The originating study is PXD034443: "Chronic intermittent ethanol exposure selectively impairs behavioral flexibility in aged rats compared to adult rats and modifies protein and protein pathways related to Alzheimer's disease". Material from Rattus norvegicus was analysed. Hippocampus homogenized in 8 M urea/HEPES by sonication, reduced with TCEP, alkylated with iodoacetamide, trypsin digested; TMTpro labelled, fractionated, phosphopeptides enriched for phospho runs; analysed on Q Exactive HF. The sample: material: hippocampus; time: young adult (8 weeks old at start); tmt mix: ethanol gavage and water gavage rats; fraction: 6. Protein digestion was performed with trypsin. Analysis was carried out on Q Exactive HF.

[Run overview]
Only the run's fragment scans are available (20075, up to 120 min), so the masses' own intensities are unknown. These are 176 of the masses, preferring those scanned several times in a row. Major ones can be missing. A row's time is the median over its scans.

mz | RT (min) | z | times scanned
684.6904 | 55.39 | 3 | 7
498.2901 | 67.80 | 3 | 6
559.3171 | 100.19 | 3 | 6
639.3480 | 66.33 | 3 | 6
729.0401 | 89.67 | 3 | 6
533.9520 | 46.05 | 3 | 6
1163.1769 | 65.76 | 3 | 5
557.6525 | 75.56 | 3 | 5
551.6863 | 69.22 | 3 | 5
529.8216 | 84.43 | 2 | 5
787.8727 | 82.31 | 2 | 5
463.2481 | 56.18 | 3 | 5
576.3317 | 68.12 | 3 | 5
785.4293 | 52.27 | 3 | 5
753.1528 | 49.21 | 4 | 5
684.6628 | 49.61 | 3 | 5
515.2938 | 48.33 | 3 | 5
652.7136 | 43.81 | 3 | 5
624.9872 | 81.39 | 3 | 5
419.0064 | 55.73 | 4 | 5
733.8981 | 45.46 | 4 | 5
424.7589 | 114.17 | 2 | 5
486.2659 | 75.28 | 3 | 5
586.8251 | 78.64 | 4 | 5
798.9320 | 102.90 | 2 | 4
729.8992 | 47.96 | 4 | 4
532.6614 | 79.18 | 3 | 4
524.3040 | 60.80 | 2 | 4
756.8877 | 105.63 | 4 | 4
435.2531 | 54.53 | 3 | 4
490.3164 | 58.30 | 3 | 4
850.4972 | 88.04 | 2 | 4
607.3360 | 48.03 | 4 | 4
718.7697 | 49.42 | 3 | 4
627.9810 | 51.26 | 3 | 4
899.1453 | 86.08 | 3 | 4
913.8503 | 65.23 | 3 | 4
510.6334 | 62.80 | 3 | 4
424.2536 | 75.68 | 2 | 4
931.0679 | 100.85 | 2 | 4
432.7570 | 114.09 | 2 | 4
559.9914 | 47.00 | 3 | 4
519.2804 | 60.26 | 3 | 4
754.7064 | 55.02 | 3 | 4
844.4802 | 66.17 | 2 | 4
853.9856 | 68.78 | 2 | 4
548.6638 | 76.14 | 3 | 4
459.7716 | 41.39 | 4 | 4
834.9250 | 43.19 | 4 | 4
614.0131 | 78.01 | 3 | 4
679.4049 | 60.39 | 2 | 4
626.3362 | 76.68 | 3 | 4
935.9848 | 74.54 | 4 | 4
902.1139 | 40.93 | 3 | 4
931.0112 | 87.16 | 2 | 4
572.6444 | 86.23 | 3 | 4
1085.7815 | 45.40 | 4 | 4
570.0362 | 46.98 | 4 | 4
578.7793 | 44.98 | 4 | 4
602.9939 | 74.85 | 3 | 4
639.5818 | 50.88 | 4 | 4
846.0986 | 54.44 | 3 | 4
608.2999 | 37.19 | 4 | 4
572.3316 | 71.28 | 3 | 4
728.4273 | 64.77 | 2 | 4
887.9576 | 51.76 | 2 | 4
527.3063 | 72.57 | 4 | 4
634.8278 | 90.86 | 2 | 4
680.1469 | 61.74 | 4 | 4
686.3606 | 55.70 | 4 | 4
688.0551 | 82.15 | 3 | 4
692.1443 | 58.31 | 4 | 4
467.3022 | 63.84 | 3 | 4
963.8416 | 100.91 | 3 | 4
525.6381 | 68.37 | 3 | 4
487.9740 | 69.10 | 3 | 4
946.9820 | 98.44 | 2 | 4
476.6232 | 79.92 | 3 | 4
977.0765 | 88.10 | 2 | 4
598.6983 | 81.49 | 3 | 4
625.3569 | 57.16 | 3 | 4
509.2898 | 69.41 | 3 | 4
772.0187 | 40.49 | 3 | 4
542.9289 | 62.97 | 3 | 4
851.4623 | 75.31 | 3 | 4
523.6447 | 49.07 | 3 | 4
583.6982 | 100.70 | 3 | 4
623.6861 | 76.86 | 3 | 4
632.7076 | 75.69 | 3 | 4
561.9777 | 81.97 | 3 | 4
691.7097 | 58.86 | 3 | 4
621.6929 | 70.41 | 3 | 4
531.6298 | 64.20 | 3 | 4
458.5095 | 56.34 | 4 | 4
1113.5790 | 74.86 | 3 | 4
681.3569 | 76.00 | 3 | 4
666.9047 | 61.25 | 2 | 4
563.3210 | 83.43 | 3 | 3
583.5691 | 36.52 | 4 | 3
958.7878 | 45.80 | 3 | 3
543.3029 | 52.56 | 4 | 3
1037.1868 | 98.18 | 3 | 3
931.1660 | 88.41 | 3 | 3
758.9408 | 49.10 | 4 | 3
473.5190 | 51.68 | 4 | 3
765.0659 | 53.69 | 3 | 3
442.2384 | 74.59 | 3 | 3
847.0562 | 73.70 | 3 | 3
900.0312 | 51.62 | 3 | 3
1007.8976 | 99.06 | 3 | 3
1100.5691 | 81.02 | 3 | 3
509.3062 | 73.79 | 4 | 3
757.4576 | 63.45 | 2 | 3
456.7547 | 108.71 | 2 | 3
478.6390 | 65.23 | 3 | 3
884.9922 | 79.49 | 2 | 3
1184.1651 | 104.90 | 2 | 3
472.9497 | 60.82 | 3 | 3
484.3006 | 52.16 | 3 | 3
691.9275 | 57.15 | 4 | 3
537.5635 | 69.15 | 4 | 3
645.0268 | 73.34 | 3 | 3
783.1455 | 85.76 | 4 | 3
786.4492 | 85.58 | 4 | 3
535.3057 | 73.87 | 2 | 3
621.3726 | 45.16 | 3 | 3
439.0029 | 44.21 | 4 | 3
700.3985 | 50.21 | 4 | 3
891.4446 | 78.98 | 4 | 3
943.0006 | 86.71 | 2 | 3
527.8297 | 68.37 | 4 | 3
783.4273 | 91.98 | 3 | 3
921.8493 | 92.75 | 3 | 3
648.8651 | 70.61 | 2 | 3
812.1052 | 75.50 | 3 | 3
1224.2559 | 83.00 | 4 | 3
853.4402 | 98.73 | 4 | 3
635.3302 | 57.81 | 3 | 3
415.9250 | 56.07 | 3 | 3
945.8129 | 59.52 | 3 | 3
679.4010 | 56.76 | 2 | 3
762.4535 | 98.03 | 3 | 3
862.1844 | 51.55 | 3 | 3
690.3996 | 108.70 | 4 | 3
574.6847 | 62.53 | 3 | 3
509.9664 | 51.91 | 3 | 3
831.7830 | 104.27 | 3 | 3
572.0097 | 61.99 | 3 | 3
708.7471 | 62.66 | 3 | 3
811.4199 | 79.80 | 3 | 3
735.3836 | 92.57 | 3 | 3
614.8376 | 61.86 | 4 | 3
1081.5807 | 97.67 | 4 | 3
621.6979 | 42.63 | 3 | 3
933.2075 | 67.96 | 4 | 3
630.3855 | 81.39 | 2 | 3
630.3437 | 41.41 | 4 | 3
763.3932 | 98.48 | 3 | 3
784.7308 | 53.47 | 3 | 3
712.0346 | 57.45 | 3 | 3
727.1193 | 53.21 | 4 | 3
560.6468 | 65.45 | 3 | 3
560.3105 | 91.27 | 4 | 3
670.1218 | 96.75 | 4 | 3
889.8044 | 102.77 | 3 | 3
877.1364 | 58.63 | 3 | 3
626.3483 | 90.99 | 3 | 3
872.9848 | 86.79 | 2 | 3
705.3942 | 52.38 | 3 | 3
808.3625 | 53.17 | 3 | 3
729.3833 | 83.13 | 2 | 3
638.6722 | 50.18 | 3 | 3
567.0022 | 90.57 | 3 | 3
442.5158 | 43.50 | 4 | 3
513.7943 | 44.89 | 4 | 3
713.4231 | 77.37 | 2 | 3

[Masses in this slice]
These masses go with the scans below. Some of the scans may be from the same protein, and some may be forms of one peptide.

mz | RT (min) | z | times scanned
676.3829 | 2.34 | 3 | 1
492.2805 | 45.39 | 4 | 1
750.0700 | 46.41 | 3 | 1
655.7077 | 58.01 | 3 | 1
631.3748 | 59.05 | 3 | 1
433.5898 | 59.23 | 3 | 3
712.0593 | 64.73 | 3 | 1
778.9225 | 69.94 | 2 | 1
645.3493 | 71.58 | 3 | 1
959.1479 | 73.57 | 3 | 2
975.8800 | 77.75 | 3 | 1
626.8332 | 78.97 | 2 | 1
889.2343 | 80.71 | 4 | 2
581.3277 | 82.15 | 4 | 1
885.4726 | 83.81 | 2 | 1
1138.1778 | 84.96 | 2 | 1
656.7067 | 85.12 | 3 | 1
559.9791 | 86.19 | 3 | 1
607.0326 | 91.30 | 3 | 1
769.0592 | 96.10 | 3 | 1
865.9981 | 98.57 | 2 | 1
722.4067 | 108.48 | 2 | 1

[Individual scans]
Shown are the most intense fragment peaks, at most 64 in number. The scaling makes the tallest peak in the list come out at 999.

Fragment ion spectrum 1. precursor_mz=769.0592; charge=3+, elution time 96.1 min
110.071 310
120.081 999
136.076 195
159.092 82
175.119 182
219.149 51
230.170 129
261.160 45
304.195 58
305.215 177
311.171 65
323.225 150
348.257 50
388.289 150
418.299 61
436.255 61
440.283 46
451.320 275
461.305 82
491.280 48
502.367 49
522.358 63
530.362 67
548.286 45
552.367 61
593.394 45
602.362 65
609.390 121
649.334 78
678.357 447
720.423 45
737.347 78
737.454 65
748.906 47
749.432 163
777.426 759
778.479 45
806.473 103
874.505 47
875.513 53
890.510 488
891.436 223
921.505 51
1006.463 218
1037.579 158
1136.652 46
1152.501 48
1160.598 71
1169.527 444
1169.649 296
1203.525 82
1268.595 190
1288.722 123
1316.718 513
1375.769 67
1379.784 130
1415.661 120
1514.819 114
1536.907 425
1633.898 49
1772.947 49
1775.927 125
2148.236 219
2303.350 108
Fragment ions:
y1 +R: 175.12
y4 +MLE: 548.29
y5 +T: 649.33
y7 +NQ: 891.44
y8 +D: 1006.46
y9 +Y: 1169.53
y10 +V: 1268.60
y11 +F: 1415.66
b1 +[TMTpro]-M: 436.26
b4 +QGG: 678.36
b5 +V: 777.43
b6 +L: 890.51
b7 +F: 1037.58
b8 +V: 1136.65
y9-17: 1152.50
a5: 749.43
internal LF: 261.16
imm F: 120.08
imm Y: 136.08
whole tag: 305.22
First choice: [TMTpro]-MQGGVLFVYDNQTMLER
Estimated confidence: 0.99
Lower-ranked matches: none
From: AMP deaminase 3 (Ampd3, O09178)

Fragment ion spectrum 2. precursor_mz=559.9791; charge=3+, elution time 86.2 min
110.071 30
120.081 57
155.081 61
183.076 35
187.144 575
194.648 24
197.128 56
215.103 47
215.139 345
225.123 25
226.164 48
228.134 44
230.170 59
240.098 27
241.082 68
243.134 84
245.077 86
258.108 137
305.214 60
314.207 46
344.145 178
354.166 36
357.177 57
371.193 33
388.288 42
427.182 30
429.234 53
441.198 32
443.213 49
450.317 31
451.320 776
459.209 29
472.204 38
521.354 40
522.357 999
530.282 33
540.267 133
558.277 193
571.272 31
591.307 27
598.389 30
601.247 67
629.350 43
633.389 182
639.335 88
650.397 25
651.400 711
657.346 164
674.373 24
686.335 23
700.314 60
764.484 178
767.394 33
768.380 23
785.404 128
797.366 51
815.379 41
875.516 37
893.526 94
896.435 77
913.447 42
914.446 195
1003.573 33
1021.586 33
Fragment ions:
y1 +K[TMTpro]: 451.32
y1^2: 226.16
y2 +A: 522.36
y3 +E: 651.40
y4 +L: 764.48
y5 +E: 893.53
y6 +Q: 1021.59
b2 +TL: 215.14
b3 +V: 314.21
b4 +D: 429.23
b5 +E: 558.28
b6 +V: 657.35
b7 +Q: 785.40
b8 +E: 914.45
y3-18: 633.39
y5-18: 875.52
y6-18: 1003.57
b2-18: 197.13
b5-18: 540.27
b6-18: 639.34
b7-18: 767.39
b7-17: 768.38
b8-18: 896.44
a2: 187.14
a5: 530.28
a6: 629.35
internal VD: 215.10
internal EL-18: 225.12
internal VQ: 228.13
internal QE-18: 240.10
internal EL: 243.13
internal DE: 245.08
internal QE: 258.11
internal VDE: 344.15
internal EVQ: 357.18
internal QEL: 371.19
internal VDEV: 443.21
internal DEVQ: 472.20
whole tag: 305.21
First choice: TLVDEVQELEAK[TMTpro]
Estimated confidence: 0.99
Lower-ranked matches: none
From: Phospholipid-transporting ATPase (Atp8a1, A6JDA0)

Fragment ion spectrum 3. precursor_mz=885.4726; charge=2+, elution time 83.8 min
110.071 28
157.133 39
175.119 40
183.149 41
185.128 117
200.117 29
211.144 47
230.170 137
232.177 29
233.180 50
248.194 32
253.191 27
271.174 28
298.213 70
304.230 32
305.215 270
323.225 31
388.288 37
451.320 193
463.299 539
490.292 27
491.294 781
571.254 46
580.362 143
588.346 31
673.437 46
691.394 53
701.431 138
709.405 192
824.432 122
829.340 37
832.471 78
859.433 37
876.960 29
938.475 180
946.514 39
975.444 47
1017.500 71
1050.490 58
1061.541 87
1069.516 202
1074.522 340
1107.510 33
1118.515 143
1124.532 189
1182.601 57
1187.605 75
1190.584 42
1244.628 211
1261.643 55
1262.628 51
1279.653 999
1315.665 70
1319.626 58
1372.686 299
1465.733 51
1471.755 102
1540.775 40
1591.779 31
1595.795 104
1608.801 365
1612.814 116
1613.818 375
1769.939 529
Fragment ions:
y1 +K[TMTpro]: 451.32
y2 +E: 580.36
y3 +E: 709.41
y4 +D: 824.43
y5 +N: 938.48
y6 +M: 1069.52
y7 +L: 1182.60
y8 +P: 1279.65
b1 +[TMTpro]-W: 491.29
b2 +P: 588.35
b3 +L: 701.43
b4 +M: 832.47
b5 +N: 946.51
b6 +D: 1061.54
b7 +E: 1190.58
b8 +E: 1319.63
y3-18: 691.39
y8-18: 1261.64
y8-17: 1262.63
a1: 463.30
a3: 673.44
prec-17^2: 876.96
prec: 1769.94
internal PL-28: 183.15
internal PL: 211.14
internal PLMND: 571.25
whole tag: 305.22
First choice: [TMTpro]-WPLMNDEEK[TMTpro]
Estimated confidence: 0.99
Lower-ranked matches: none
From: Dmx-like 2 (Dmxl2, F1M3W5)

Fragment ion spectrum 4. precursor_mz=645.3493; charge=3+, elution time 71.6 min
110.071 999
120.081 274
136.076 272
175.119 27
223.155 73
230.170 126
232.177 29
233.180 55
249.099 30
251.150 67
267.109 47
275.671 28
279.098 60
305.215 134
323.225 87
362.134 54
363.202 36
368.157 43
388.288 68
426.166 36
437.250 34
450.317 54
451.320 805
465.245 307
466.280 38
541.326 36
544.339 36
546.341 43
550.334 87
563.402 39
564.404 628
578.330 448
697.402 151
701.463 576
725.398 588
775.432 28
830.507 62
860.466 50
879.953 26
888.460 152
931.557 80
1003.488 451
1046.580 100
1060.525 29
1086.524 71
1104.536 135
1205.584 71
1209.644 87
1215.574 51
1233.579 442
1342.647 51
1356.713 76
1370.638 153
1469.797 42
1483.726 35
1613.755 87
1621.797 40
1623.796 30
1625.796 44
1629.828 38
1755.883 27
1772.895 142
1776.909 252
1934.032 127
Fragment ions:
y1 +K[TMTpro]: 451.32
y2 +L: 564.40
y3 +H: 701.46
y4 +E: 830.51
y5 +T: 931.56
y5^2: 466.28
y6 +D: 1046.58
y7 +Y: 1209.64
y8 +F: 1356.71
y9 +I: 1469.80
b1 +[TMTpro]-C[Carbamidomethyl]: 465.25
b2 +I: 578.33
b3 +F: 725.40
b4 +Y: 888.46
b5 +D: 1003.49
b6 +T: 1104.54
b7 +E: 1233.58
b8 +H: 1370.64
b9 +L: 1483.73
b6-18: 1086.52
b7-18: 1215.57
a1: 437.25
a2: 550.33
a3: 697.40
a4: 860.47
a7: 1205.58
a8: 1342.65
prec: 1934.03
internal HL-28: 223.16
internal EH-18: 249.10
internal HL: 251.15
internal EH: 267.11
internal YD: 279.10
internal TEH: 368.16
internal FYD: 426.17
imm H: 110.07
imm F: 120.08
imm Y: 136.08
whole tag: 305.22
First choice: [TMTpro]-C[Carbamidomethyl]IFYDTEHLK[TMTpro]
Estimated confidence: 0.99
Lower-ranked matches: none
From: WD repeat-containing protein 44 (Wdr44, Q9R037)

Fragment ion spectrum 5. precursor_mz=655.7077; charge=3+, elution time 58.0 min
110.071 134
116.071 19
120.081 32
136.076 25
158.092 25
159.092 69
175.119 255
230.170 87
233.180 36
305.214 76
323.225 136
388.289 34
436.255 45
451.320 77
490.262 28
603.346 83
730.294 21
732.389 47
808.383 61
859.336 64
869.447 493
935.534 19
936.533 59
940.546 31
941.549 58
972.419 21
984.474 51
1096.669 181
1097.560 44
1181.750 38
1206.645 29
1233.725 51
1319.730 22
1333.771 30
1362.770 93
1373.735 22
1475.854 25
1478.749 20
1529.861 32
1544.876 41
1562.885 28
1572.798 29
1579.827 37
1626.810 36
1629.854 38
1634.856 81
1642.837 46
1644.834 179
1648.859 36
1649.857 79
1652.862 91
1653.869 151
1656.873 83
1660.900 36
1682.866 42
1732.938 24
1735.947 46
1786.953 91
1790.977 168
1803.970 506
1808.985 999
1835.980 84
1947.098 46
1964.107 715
Fragment ions:
y1 +R: 175.12
y4 +SLD: 490.26
y5 +L: 603.35
y6 +E: 732.39
y7 +H: 869.45
y8 +D: 984.47
y9 +L: 1097.56
y10 +K[TMTpro]: 1529.86
b1 +[TMTpro]-M: 436.26
b4 +K[TMTpro]LD: 1096.67
b5 +H: 1233.73
b6 +E: 1362.77
b7 +L: 1475.85
b8 +S: 1562.89
y1-17: 158.09
b8-18: 1544.88
imm H: 110.07
whole tag: 305.21
First choice: [TMTpro]-MK[TMTpro]LDHELSLDR
Estimated confidence: 0.99
Lower-ranked matches: none
From: Dmx-like 2 (Dmxl2, F1M3W5)

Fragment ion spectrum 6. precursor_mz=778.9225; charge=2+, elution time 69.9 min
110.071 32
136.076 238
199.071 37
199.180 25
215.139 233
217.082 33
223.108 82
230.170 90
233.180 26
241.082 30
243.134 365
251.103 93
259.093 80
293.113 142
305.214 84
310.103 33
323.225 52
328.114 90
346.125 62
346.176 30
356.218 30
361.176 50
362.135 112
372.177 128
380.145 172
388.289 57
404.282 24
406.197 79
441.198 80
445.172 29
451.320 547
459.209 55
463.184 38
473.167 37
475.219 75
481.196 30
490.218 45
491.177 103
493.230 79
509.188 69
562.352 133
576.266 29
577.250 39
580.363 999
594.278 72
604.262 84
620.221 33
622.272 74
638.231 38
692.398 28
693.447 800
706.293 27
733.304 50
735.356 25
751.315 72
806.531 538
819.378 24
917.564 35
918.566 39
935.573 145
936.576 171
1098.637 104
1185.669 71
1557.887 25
Fragment ions:
y1 +K[TMTpro]: 451.32
y2 +E: 580.36
y3 +I: 693.45
y4 +L: 806.53
y5 +E: 935.57
y6 +Y: 1098.64
y7 +S: 1185.67
b2 +LE: 243.13
b3 +E: 372.18
b4 +S: 459.21
b5 +Y: 622.27
b6 +E: 751.32
y2-18: 562.35
y5-18: 917.56
b4-18: 441.20
b5-18: 604.26
b6-18: 733.30
a2: 215.14
a5: 594.28
internal ES-18: 199.07
internal ES: 217.08
internal SY-28: 223.11
internal EE-18: 241.08
internal SY: 251.10
internal EE: 259.09
internal YE: 293.11
internal EES-18: 328.11
internal EES: 346.13
internal ELI: 356.22
internal ESY-18: 362.14
internal ESY: 380.15
internal YEL: 406.20
internal SYEL: 493.23
internal EESY: 509.19
imm Y: 136.08
whole tag: 305.21
y5-18 M+1: 918.57
y5 M+1: 936.58
First choice: LEESYELIEK[TMTpro]
Estimated confidence: 0.99
Lower-ranked matches: none
From: Phospholipid-transporting ATPase (Atp8a1, A6JDA0)

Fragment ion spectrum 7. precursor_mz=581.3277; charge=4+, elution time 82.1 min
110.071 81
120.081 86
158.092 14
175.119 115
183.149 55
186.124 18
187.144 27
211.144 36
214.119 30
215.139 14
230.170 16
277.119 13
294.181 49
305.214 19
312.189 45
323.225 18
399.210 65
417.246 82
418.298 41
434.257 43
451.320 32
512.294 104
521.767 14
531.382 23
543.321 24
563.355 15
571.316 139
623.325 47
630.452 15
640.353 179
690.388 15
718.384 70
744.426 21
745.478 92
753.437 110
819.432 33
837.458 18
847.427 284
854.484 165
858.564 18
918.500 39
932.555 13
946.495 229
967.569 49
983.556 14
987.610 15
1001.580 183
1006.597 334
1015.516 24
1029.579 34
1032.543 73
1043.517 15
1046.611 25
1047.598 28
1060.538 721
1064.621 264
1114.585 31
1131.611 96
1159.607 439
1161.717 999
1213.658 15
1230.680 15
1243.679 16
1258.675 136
Fragment ions:
y1 +R: 175.12
y3 +SH: 399.21
y4 +L: 512.29
y5 +Q: 640.35
y6 +I: 753.44
y7 +T: 854.48
y8 +L: 967.57
y9 +P: 1064.62
b1 +[TMTpro]-E: 434.26
b2 +H: 571.32
b3 +F: 718.38
b4 +E: 847.43
b5 +V: 946.50
b6 +N: 1060.54
b7 +V: 1159.61
b8 +V: 1258.68
y1-17: 158.09
y5-17: 623.33
y7-17: 837.46
y9-18: 1046.61
y9-17: 1047.60
b6-17: 1043.52
b6-18^2: 521.77
a2: 543.32
a3: 690.39
a4: 819.43
a5: 918.50
a6: 1032.54
a7: 1131.61
a8: 1230.68
internal PL-28: 183.15
internal VN-28: 186.12
internal LT-28: 187.14
internal PL: 211.14
internal VN: 214.12
internal LT: 215.14
internal FE: 277.12
imm H: 110.07
imm F: 120.08
whole tag: 305.21
First choice: [TMTpro]-EHFEVNVVPLTIQLSHR
Estimated confidence: 0.99
Lower-ranked matches: none
From: Ribosomal protein S6 kinase related (Bltp2, F1LSX1)

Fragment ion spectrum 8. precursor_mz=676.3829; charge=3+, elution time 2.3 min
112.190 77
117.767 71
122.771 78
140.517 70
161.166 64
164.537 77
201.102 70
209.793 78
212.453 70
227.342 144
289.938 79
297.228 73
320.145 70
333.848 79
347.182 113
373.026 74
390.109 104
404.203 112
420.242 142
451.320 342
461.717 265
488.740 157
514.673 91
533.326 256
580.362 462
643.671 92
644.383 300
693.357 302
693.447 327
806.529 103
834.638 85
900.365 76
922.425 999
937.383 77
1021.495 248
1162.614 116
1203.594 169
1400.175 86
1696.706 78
Fragment ions:
y1 +K[TMTpro]: 451.32
y2 +E: 580.36
y3 +L: 693.45
y4 +L: 806.53
b1 +[TMTpro]-D: 420.24
b2 +I: 533.33
b3 +C[Carbamidomethyl]: 693.36
b5 +ND: 922.43
b6 +V: 1021.50
b8-18: 1203.59
internal C[Carbamidomethyl]ND: 390.11
First choice: [TMTpro]-DIC[Carbamidomethyl]NDVLSLLEK[TMTpro]
Estimated confidence: 0.99
Lower-ranked matches: none
From: 14-3-3 protein zeta/delta (Ywhaz, P63102)

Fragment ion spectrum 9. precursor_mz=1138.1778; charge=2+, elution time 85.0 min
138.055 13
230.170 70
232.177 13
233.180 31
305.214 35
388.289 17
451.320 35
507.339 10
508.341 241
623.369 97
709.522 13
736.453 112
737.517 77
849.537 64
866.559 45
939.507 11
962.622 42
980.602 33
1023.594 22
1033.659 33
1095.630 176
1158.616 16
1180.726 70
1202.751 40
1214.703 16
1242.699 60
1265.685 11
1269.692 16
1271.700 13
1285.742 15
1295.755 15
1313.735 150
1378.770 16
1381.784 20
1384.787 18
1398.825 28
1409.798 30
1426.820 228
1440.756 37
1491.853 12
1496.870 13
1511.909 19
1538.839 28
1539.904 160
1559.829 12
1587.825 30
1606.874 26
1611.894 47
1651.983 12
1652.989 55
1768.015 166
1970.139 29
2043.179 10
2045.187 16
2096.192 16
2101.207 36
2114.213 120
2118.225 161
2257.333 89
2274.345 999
Fragment ions:
y1 +K[TMTpro]: 451.32
y2 +G: 508.34
y3 +D: 623.37
y4 +I: 736.45
y5 +I: 849.54
y6 +L: 962.62
y7 +A: 1033.66
y8 +F: 1180.73
y9 +D: 1295.76
y10 +N: 1409.80
y11 +E: 1538.84
b1 +[TMTpro]-K[TMTpro]: 737.52
b2 +E: 866.56
b3 +N: 980.60
b4 +D: 1095.63
b5 +F: 1242.70
b6 +A: 1313.74
b7 +L: 1426.82
b8 +I: 1539.90
b9 +I: 1652.99
b10 +D: 1768.02
a1: 709.52
a5: 1214.70
a6: 1285.74
a7: 1398.83
a8: 1511.91
whole tag: 305.21
First choice: [TMTpro]-K[TMTpro]ENDFALIIDGK[TMTpro]
Estimated confidence: 0.99
Lower-ranked matches: none
From: Phospholipid-transporting ATPase (Atp8a1, A6JDA0)

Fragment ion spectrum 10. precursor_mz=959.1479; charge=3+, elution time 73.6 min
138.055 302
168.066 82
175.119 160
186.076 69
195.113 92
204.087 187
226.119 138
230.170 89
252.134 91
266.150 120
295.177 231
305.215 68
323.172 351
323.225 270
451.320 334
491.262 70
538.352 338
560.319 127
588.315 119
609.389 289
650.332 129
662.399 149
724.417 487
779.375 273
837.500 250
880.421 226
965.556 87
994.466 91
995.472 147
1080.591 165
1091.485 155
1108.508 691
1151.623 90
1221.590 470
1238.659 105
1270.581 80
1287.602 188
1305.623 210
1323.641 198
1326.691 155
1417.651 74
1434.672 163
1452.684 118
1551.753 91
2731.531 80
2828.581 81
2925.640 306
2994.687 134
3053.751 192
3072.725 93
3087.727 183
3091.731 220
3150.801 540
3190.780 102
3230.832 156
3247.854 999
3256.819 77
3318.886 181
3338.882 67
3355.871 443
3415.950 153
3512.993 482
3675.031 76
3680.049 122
Fragment ions:
y1 +K[TMTpro]: 451.32
y2 +S: 538.35
y3 +A: 609.39
y4 +D: 724.42
y5 +L: 837.50
y6 +Q: 965.56
y7 +D: 1080.59
y8 +A: 1151.62
y9 +S: 1238.66
b3 +[TMTpro]-TED: 650.33
b4 +E: 779.38
b5 +T: 880.42
b6 +N: 994.47
b7 +N: 1108.51
b8 +L: 1221.59
b7-17: 1091.49
b9-17: 1305.62
whole tag: 305.22
First choice: [TMTpro]-TEDETNNLTEVSSADQLDASK[TMTpro]
Estimated confidence: 0.99
Lower-ranked matches: none
From: WD repeat-containing protein 44 (Wdr44, Q9R037)

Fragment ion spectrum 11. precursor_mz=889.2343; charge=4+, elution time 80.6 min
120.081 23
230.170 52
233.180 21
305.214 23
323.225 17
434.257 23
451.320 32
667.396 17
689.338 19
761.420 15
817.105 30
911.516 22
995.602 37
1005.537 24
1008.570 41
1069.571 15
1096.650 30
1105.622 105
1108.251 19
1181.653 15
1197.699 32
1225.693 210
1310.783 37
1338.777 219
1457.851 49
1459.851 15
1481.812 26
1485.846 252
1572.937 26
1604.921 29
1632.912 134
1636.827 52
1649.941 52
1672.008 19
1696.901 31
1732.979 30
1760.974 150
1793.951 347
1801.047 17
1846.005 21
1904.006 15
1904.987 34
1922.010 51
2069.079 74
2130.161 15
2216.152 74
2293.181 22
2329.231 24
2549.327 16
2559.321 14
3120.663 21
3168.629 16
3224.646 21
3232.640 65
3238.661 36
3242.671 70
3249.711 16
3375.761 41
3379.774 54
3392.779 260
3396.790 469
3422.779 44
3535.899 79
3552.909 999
Fragment ions:
y1 +K[TMTpro]: 451.32
y3 +SE: 667.40
y5 +PF: 911.52
y6 +P: 1008.57
y7 +P: 1105.62
y10 +GYR: 1481.81
y12 +SQ: 1696.90
y13 +P: 1793.95
y14 +Q: 1922.01
y15 +F: 2069.08
y16 +F: 2216.15
y17 +I: 2329.23
y19 +TE: 2559.32
y21 +K[TMTpro]E: 3120.66
b1 +[TMTpro]-E: 434.26
b3 +K[TMTpro]E: 995.60
b4 +T: 1096.65
b5 +E: 1225.69
b6 +I: 1338.78
b7 +F: 1485.85
b8 +F: 1632.91
b9 +Q: 1760.97
b15^3: 817.11
y14-18: 1904.01
y14-17: 1904.99
a5: 1197.70
a6: 1310.78
a7: 1457.85
a8: 1604.92
a9: 1732.98
internal PSQGYR: 689.34
imm F: 120.08
whole tag: 305.21
First choice: [TMTpro]-EK[TMTpro]ETEIFFQPSQGYRPPPFSEK[TMTpro]
Estimated confidence: 0.99
Lower-ranked matches: none
From: Dmx-like 2 (Dmxl2, F1M3W5)

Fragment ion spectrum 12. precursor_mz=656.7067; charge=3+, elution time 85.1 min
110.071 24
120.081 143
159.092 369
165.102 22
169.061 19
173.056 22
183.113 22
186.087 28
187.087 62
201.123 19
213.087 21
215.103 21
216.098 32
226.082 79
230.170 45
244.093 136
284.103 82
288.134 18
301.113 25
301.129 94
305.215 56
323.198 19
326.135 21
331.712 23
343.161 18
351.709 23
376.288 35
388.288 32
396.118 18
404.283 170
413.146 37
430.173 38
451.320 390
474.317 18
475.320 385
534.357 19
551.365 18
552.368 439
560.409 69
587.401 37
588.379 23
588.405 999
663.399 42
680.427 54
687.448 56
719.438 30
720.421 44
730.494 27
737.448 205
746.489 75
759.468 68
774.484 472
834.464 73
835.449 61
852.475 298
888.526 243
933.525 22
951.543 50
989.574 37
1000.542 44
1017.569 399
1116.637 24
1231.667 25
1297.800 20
Fragment ions:
y1 +K[TMTpro]: 451.32
y2 +T: 552.37
y3 +Q: 680.43
y4 +G: 737.45
y5 +D: 852.48
y6 +V: 951.54
b1 +[TMTpro]-V: 404.28
b2 +A: 475.32
b3 +L: 588.41
b4 +W: 774.48
b5 +N: 888.53
b6 +E: 1017.57
b7 +V: 1116.64
b8 +D: 1231.67
y2-18: 534.36
y3-17: 663.40
y3-18^2: 331.71
y4-18: 719.44
y4-17: 720.42
y5-18: 834.46
y5-17: 835.45
y6-18: 933.53
b6-17: 1000.54
a1: 376.29
a3: 560.41
a4: 746.49
a6: 989.57
internal DG: 173.06
internal GQ: 186.09
internal VD: 215.10
internal NE-28: 216.10
internal NE-18: 226.08
internal NE: 244.09
internal DGQ: 301.11
internal WN: 301.13
internal NEV: 343.16
internal WNE: 430.17
imm W: 159.09
whole tag: 305.22
First choice: [TMTpro]-VALWNEVDGQTK[TMTpro]
Estimated confidence: 0.99
Lower-ranked matches: none
From: WD repeat-containing protein 44 (Wdr44, Q9R037)

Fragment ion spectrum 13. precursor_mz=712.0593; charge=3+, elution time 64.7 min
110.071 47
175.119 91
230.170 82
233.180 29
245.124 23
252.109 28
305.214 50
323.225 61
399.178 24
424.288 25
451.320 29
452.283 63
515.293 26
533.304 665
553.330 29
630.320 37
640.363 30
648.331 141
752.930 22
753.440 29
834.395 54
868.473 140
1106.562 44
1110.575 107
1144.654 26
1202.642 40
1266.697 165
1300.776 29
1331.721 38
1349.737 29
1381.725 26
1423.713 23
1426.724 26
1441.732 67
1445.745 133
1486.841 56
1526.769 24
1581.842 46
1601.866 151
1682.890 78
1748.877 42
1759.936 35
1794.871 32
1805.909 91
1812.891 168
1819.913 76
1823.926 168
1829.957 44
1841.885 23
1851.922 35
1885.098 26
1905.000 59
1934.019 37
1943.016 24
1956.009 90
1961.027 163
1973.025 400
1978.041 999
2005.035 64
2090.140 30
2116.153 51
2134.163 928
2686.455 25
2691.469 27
Fragment ions:
y1 +R: 175.12
y5: 533.30
y6 +N[Deamidated]: 648.33
y8 +GE: 834.40
y9 +K[TMTpro]: 1266.70
y10 +D: 1381.73
y12 +SL: 1581.84
y13 +T: 1682.89
b1 +[TMTpro]-F: 452.28
b2 +T: 553.33
b3 +S: 640.36
b4 +L: 753.44
b5 +D: 868.47
b6 +K[TMTpro]: 1300.78
b8 +GE: 1486.84
b9 +N[Deamidated]: 1601.87
b11 +GT: 1759.94
y2-17: 245.12
y5-18: 515.29
y6-18: 630.32
b13-17: 1943.02
a1: 424.29
prec: 2134.16
whole tag: 305.21
First choice: [TMTpro]-FTSLDK[TMTpro]GEN[Deamidated]GTLSR
Estimated confidence: 0.99
Lower-ranked matches: none
From: Calcineurin B homologous protein 1 (Chp1, P61023)

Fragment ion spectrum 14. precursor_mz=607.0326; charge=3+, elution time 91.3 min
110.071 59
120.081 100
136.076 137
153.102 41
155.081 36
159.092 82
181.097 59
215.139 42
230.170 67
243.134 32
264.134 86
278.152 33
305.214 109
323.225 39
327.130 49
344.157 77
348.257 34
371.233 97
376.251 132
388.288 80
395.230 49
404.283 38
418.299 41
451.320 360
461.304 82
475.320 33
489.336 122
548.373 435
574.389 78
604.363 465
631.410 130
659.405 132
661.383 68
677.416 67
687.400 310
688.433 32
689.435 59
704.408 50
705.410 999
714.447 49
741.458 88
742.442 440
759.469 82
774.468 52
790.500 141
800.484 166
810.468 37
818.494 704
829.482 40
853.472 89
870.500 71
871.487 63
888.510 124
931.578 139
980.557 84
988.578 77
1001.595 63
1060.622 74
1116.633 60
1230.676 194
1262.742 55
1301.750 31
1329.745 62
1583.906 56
Fragment ions:
y1 +K[TMTpro]: 451.32
y2 +P: 548.37
y3 +T[Dehydrated]: 631.41
y4 +Q: 759.47
y5 +E: 888.51
y6 +L: 1001.60
b1 +[TMTpro]-A: 376.25
b2 +L: 489.34
b3 +D: 604.36
b4 +T: 705.41
b5 +L: 818.49
b6 +L: 931.58
b7 +E: 1060.62
y4-18: 741.46
y4-17: 742.44
y4-18^2: 371.23
y5-18: 870.50
y5-17: 871.49
b4-18: 687.40
b5-18: 800.48
a1: 348.26
a4: 677.42
a5: 790.50
internal T[Dehydrated]P-28: 153.10
internal T[Dehydrated]P: 181.10
internal TL: 215.14
internal LE: 243.13
whole tag: 305.21
First choice: [TMTpro]-ALDTLLEQT[Dehydrated]PK[TMTpro]
Estimated confidence: 0.90
Lower-ranked matches: none
From: Dmx-like 2 (Dmxl2, F1M3W5)

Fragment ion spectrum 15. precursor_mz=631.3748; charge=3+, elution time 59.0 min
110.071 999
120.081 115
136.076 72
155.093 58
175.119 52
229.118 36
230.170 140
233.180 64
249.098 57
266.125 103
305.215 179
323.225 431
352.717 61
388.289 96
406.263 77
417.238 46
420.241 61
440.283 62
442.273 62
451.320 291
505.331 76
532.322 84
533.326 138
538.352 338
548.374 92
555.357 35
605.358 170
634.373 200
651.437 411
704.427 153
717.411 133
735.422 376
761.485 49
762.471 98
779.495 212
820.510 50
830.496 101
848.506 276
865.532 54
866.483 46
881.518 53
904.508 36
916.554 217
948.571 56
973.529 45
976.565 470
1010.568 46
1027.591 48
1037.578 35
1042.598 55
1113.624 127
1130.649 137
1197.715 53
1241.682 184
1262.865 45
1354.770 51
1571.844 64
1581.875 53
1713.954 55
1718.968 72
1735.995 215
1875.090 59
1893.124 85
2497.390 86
Fragment ions:
y1 +K[TMTpro]: 451.32
y2 +S: 538.35
y3 +L: 651.44
y4 +Q: 779.50
y5 +H: 916.55
b1 +[TMTpro]-T: 406.26
b2 +V: 505.33
b3 +E: 634.37
b4 +T: 735.42
b5 +L: 848.51
b6 +Q: 976.57
b7 +H: 1113.62
b8 +Q: 1241.68
b9 +L: 1354.77
y4-18: 761.49
y4-17: 762.47
y6-17: 1027.59
b4-18: 717.41
b5-18: 830.50
a5: 820.51
a6: 948.57
internal VE: 229.12
internal QH: 266.13
imm H: 110.07
whole tag: 305.22
First choice: [TMTpro]-TVETLQHQLSK[TMTpro]
Estimated confidence: 0.99
Lower-ranked matches: none
From: GRIP and coiled-coil domain-containing protein 2 (Gcc2, D3ZZL9)

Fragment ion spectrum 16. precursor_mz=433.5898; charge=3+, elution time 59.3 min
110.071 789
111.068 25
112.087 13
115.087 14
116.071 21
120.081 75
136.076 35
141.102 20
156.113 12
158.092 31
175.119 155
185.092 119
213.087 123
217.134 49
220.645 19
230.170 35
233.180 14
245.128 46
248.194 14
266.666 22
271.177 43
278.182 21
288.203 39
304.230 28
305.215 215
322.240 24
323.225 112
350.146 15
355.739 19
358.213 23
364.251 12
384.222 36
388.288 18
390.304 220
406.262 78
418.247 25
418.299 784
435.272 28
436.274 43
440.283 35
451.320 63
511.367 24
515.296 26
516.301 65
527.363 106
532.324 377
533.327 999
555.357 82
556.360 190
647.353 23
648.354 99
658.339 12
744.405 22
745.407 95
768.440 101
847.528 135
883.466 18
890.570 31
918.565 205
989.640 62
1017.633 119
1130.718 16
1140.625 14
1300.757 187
Fragment ions:
y1 +R: 175.12
y2 +L: 288.20
y3 +F: 435.27
y4 +P: 532.32
y4^2: 266.67
y5 +D: 647.35
y6 +P: 744.41
b1 +[TMTpro]-L: 418.30
b2 +H: 555.36
b2^2: 278.18
b4^2 +PD: 384.22
y1-17: 158.09
y2-17: 271.18
y3-17: 418.25
y4-17: 515.30
a1: 390.30
a2: 527.36
internal PD-28: 185.09
internal PD: 213.09
internal PF-28: 217.13
internal PF: 245.13
internal HPD: 350.15
internal PFL: 358.21
imm H: 110.07
imm R-17: 112.09
imm F: 120.08
whole tag: 305.22
First choice: [TMTpro]-LHPDPFLR
Estimated confidence: 0.99
Lower-ranked matches: none
From: Dmx-like 2 (Dmxl2, F1M3W5)

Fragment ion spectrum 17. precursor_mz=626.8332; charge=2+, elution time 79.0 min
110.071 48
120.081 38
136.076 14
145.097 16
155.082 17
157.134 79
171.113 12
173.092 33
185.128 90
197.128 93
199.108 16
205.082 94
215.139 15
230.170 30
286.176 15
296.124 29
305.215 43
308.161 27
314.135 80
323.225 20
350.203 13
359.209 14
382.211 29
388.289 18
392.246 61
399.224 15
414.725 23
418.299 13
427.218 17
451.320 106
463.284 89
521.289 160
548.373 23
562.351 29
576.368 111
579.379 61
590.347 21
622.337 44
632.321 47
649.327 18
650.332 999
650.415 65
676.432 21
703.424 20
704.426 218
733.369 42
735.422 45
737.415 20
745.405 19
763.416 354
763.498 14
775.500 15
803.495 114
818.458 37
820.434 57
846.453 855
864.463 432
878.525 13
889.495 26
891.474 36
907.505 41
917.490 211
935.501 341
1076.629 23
Fragment ions:
y2 +AD: 205.08
b1 +[TMTpro]-S: 392.25
b2 +E: 521.29
b3 +E: 650.33
b4 +I: 763.42
b5 +T: 864.46
b6 +A: 935.50
b3-18: 632.32
b4-18: 745.41
b5-18: 846.45
b6-18: 917.49
a3: 622.34
a4: 735.42
a6: 907.51
internal TA-28: 145.10
internal TA-18: 155.08
internal AL-28: 157.13
internal TA: 173.09
internal AL: 185.13
internal IT-18: 197.13
internal IT: 215.14
internal ITA: 286.18
whole tag: 305.22
First choice: [TMTpro]-SEEITALAD
Estimated confidence: 0.99
Lower-ranked matches: none
From: AMP deaminase 3 (Ampd3, O09178)

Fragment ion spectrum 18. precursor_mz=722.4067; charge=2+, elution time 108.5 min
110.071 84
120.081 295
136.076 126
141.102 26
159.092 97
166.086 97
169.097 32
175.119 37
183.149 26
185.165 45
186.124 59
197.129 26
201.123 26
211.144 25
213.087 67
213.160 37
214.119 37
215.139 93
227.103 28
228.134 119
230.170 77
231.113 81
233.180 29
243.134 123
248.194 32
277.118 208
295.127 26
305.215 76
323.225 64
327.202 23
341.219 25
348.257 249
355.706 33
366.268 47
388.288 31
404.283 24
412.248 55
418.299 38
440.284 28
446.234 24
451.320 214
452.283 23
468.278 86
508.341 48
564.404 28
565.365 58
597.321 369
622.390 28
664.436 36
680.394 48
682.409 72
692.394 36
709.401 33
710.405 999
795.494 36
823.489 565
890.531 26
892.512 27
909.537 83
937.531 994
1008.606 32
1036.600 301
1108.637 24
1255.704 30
Fragment ions:
y1 +F: 166.09
y2 +E: 295.13
b1 +[TMTpro]-Y: 468.28
b2 +E: 597.32
b3 +L: 710.41
b4 +L: 823.49
b5 +N: 937.53
b6 +V: 1036.60
y2-18: 277.12
b3-18: 692.39
a1: 440.28
a3: 682.41
a4: 795.49
a5: 909.54
a6: 1008.61
internal VL-28: 185.17
internal NV-28: 186.12
internal VL: 213.16
internal NV: 214.12
internal EL-28: 215.14
internal LN: 228.13
internal EL: 243.13
internal LNV: 327.20
internal LLN: 341.22
imm F: 120.08
imm Y: 136.08
whole tag: 305.22
First choice: [TMTpro]-YELLNVLEF
Estimated confidence: 0.99
Lower-ranked matches: none
From: Phospholipid-transporting ATPase (Atp8a1, A6JDA0)

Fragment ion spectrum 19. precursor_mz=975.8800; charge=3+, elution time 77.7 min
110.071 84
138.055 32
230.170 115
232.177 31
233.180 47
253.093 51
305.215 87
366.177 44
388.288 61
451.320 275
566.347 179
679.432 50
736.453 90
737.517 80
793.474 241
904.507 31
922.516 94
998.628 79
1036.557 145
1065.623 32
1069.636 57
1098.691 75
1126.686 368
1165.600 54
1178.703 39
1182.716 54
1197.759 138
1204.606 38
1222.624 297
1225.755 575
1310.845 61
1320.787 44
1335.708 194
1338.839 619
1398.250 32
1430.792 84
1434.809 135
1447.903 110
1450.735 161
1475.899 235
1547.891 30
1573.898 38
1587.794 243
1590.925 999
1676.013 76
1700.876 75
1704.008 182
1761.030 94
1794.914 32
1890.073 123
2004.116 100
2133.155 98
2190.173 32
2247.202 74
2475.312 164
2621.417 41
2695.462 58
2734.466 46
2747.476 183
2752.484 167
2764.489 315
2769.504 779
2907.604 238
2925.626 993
Fragment ions:
y1 +K[TMTpro]: 451.32
y2 +D: 566.35
y3 +I: 679.43
y4 +G: 736.45
y5 +G: 793.47
y6 +E: 922.52
y7 +N: 1036.56
y8 +E: 1165.60
y9 +G: 1222.62
y10 +I: 1335.71
y11 +D: 1450.74
y12 +H: 1587.79
y13 +L: 1700.88
b1 +[TMTpro]-K[TMTpro]: 737.52
b3 +FN: 998.63
b4 +Q: 1126.69
b5 +V: 1225.76
b6 +L: 1338.84
b7 +H: 1475.90
b8 +D: 1590.93
b9 +I: 1704.01
b10 +G: 1761.03
b11 +E: 1890.07
b12 +N: 2004.12
b13 +E: 2133.16
b14 +G: 2190.17
b15 +G: 2247.20
b17 +ID: 2475.31
y6-18: 904.51
y9-18: 1204.61
b8-17: 1573.90
a4: 1098.69
a5: 1197.76
a6: 1310.85
a7: 1447.90
a9: 1676.01
prec: 2925.63
internal HD: 253.09
internal LHD: 366.18
imm H: 110.07
whole tag: 305.22
First choice: [TMTpro]-K[TMTpro]FNQVLHDIGENEGGIDK[TMTpro]
Estimated confidence: 0.99
Lower-ranked matches: none
From: 1,4-alpha-glucan branching enzyme (Gbe1, A0A0G2JTB2)

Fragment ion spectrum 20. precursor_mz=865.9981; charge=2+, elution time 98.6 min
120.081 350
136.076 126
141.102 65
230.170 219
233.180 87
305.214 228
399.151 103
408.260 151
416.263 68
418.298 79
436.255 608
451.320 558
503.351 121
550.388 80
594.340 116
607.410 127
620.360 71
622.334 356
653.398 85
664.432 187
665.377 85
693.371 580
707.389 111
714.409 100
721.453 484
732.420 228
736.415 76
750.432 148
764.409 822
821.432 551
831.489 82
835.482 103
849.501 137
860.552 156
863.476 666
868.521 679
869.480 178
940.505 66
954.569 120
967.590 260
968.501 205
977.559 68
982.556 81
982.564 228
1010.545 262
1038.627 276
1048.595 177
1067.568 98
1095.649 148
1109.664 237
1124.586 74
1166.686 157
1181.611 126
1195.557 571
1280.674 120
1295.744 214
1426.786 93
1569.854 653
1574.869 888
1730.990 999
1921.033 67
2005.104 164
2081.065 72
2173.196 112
Fragment ions:
y1 +K[TMTpro]: 451.32
y2 +V: 550.39
y3 +G: 607.41
y4 +G: 664.43
y5 +G: 721.45
y6 +F: 868.52
y7 +V: 967.59
y8 +A: 1038.63
y9 +A: 1109.66
y10 +W: 1295.74
b1 +[TMTpro]-M: 436.26
b2 +W: 622.33
b3 +A: 693.37
b4 +A: 764.41
b5 +V: 863.48
b6 +F: 1010.55
b7 +G: 1067.57
b8 +G: 1124.59
b9 +G: 1181.61
b10 +V: 1280.67
a1: 408.26
a2: 594.34
a3: 665.38
a4: 736.42
a5: 835.48
a6: 982.56
prec: 1730.99
imm F: 120.08
whole tag: 305.21
First choice: [TMTpro]-MWAAVFGGGVK[TMTpro]
Estimated confidence: 0.99
Lower-ranked matches: none
From: Dmx-like 2 (Dmxl2, F1M3W5)

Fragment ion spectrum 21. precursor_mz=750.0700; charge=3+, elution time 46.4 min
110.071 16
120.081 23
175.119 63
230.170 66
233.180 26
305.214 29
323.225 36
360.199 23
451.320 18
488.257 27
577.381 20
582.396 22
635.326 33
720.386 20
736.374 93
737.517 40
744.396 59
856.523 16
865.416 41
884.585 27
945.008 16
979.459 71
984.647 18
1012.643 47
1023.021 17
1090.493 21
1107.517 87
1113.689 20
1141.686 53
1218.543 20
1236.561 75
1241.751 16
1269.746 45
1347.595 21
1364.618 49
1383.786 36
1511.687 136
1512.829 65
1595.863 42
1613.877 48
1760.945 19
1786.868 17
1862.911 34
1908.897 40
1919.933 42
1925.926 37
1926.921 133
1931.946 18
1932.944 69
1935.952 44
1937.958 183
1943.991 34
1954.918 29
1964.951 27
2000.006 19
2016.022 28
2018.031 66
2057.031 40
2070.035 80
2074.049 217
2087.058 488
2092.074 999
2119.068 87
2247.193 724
Fragment ions:
y1 +R: 175.12
y3 +AN: 360.20
y4 +Q: 488.26
y5 +F: 635.33
y6 +T: 736.37
y7 +E: 865.42
y8 +N: 979.46
y9 +Q: 1107.52
y10 +E: 1236.56
y11 +Q: 1364.62
y12 +F: 1511.69
b1 +[TMTpro]-K[TMTpro]: 737.52
b2 +F: 884.59
b3 +Q: 1012.64
b4 +E: 1141.69
b5 +Q: 1269.75
b6 +N: 1383.79
b7 +E: 1512.83
b8 +T: 1613.88
b9 +F: 1760.95
b10^2 +Q: 945.01
y9-17: 1090.49
y10-18: 1218.54
y11-17: 1347.60
b8-18: 1595.86
a3: 984.65
a4: 1113.69
a5: 1241.75
prec-17^3: 744.40
imm F: 120.08
whole tag: 305.21
First choice: [TMTpro]-K[TMTpro]FQEQNETFQANR
Estimated confidence: 0.99
Lower-ranked matches: none
From: Golgin subfamily A member 1 (Golga1, A6JEW1)

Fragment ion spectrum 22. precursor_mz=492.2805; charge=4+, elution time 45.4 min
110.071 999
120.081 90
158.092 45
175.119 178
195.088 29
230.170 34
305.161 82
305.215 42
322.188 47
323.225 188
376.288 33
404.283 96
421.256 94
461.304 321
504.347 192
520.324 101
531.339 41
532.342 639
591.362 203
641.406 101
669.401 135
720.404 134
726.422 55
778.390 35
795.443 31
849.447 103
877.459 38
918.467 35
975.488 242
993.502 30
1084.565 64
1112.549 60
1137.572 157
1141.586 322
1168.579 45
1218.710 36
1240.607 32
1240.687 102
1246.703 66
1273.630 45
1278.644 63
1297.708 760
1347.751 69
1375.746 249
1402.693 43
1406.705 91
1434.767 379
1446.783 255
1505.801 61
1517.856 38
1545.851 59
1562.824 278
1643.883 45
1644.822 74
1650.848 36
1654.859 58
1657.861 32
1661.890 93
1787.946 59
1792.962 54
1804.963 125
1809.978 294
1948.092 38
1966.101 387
Fragment ions: none
First choice: no reliable match

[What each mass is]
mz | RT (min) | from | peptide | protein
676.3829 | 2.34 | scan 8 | [TMTpro]-DIC[Carbamidomethyl]NDVLSLLEK[TMTpro] | Ywhaz
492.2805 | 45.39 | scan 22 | not assigned | -
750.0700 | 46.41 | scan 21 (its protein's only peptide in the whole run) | [TMTpro]-K[TMTpro]FQEQNETFQANR | Golga1 (rests on one peptide)
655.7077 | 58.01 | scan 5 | [TMTpro]-MK[TMTpro]LDHELSLDR | Dmxl2
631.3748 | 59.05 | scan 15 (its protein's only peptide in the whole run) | [TMTpro]-TVETLQHQLSK[TMTpro] | Gcc2 (rests on one peptide)
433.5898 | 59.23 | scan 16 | [TMTpro]-LHPDPFLR | Dmxl2
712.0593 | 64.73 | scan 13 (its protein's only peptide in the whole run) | [TMTpro]-FTSLDK[TMTpro]GEN[Deamidated]GTLSR | Chp1 (rests on one peptide)
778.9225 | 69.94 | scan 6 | LEESYELIEK[TMTpro] | Atp8a1
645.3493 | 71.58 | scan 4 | [TMTpro]-C[Carbamidomethyl]IFYDTEHLK[TMTpro] | Wdr44
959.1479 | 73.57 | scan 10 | [TMTpro]-TEDETNNLTEVSSADQLDASK[TMTpro] | Wdr44
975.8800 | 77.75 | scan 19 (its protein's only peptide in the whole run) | [TMTpro]-K[TMTpro]FNQVLHDIGENEGGIDK[TMTpro] | Gbe1 (rests on one peptide)
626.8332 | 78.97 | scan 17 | [TMTpro]-SEEITALAD | Ampd3
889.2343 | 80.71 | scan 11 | [TMTpro]-EK[TMTpro]ETEIFFQPSQGYRPPPFSEK[TMTpro] | Dmxl2
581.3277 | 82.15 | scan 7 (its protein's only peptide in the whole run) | [TMTpro]-EHFEVNVVPLTIQLSHR | Bltp2 (rests on one peptide)
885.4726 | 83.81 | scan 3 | [TMTpro]-WPLMNDEEK[TMTpro] | Dmxl2
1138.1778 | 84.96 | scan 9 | [TMTpro]-K[TMTpro]ENDFALIIDGK[TMTpro] | Atp8a1
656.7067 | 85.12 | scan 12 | [TMTpro]-VALWNEVDGQTK[TMTpro] | Wdr44
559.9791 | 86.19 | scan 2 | TLVDEVQELEAK[TMTpro] | Atp8a1
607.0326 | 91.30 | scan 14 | [TMTpro]-ALDTLLEQT[Dehydrated]PK[TMTpro] | Dmxl2
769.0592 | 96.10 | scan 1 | [TMTpro]-MQGGVLFVYDNQTMLER | Ampd3
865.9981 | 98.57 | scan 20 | [TMTpro]-MWAAVFGGGVK[TMTpro] | Dmxl2
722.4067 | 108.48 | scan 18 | [TMTpro]-YELLNVLEF | Atp8a1

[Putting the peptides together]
- Scans 1 and 17: 2 peptides of AMP deaminase 3 (Ampd3, O09178). These scans cover residues 222-238 and 757-765 of its 765 residues.
- Scans 2, 6, 9 and 18: 4 peptides of Phospholipid-transporting ATPase (Atp8a1, A6JDA0). These scans cover residues 526-534, 625-634, 721-732 and 1003-1014 of its 1088 residues.
- Scans 3, 5, 11, 14, 16 and 20: 6 peptides of Dmx-like 2 (Dmxl2, F1M3W5). These scans cover residues 444-454, 872-893, 1053-1061, 1792-1799, 1812-1822 and 2378-2388 of its 3056 residues.
- Scans 4, 10 and 12: 3 peptides of WD repeat-containing protein 44 (Wdr44, Q9R037). These scans cover residues 143-163, 677-688 and 711-720 of its 908 residues.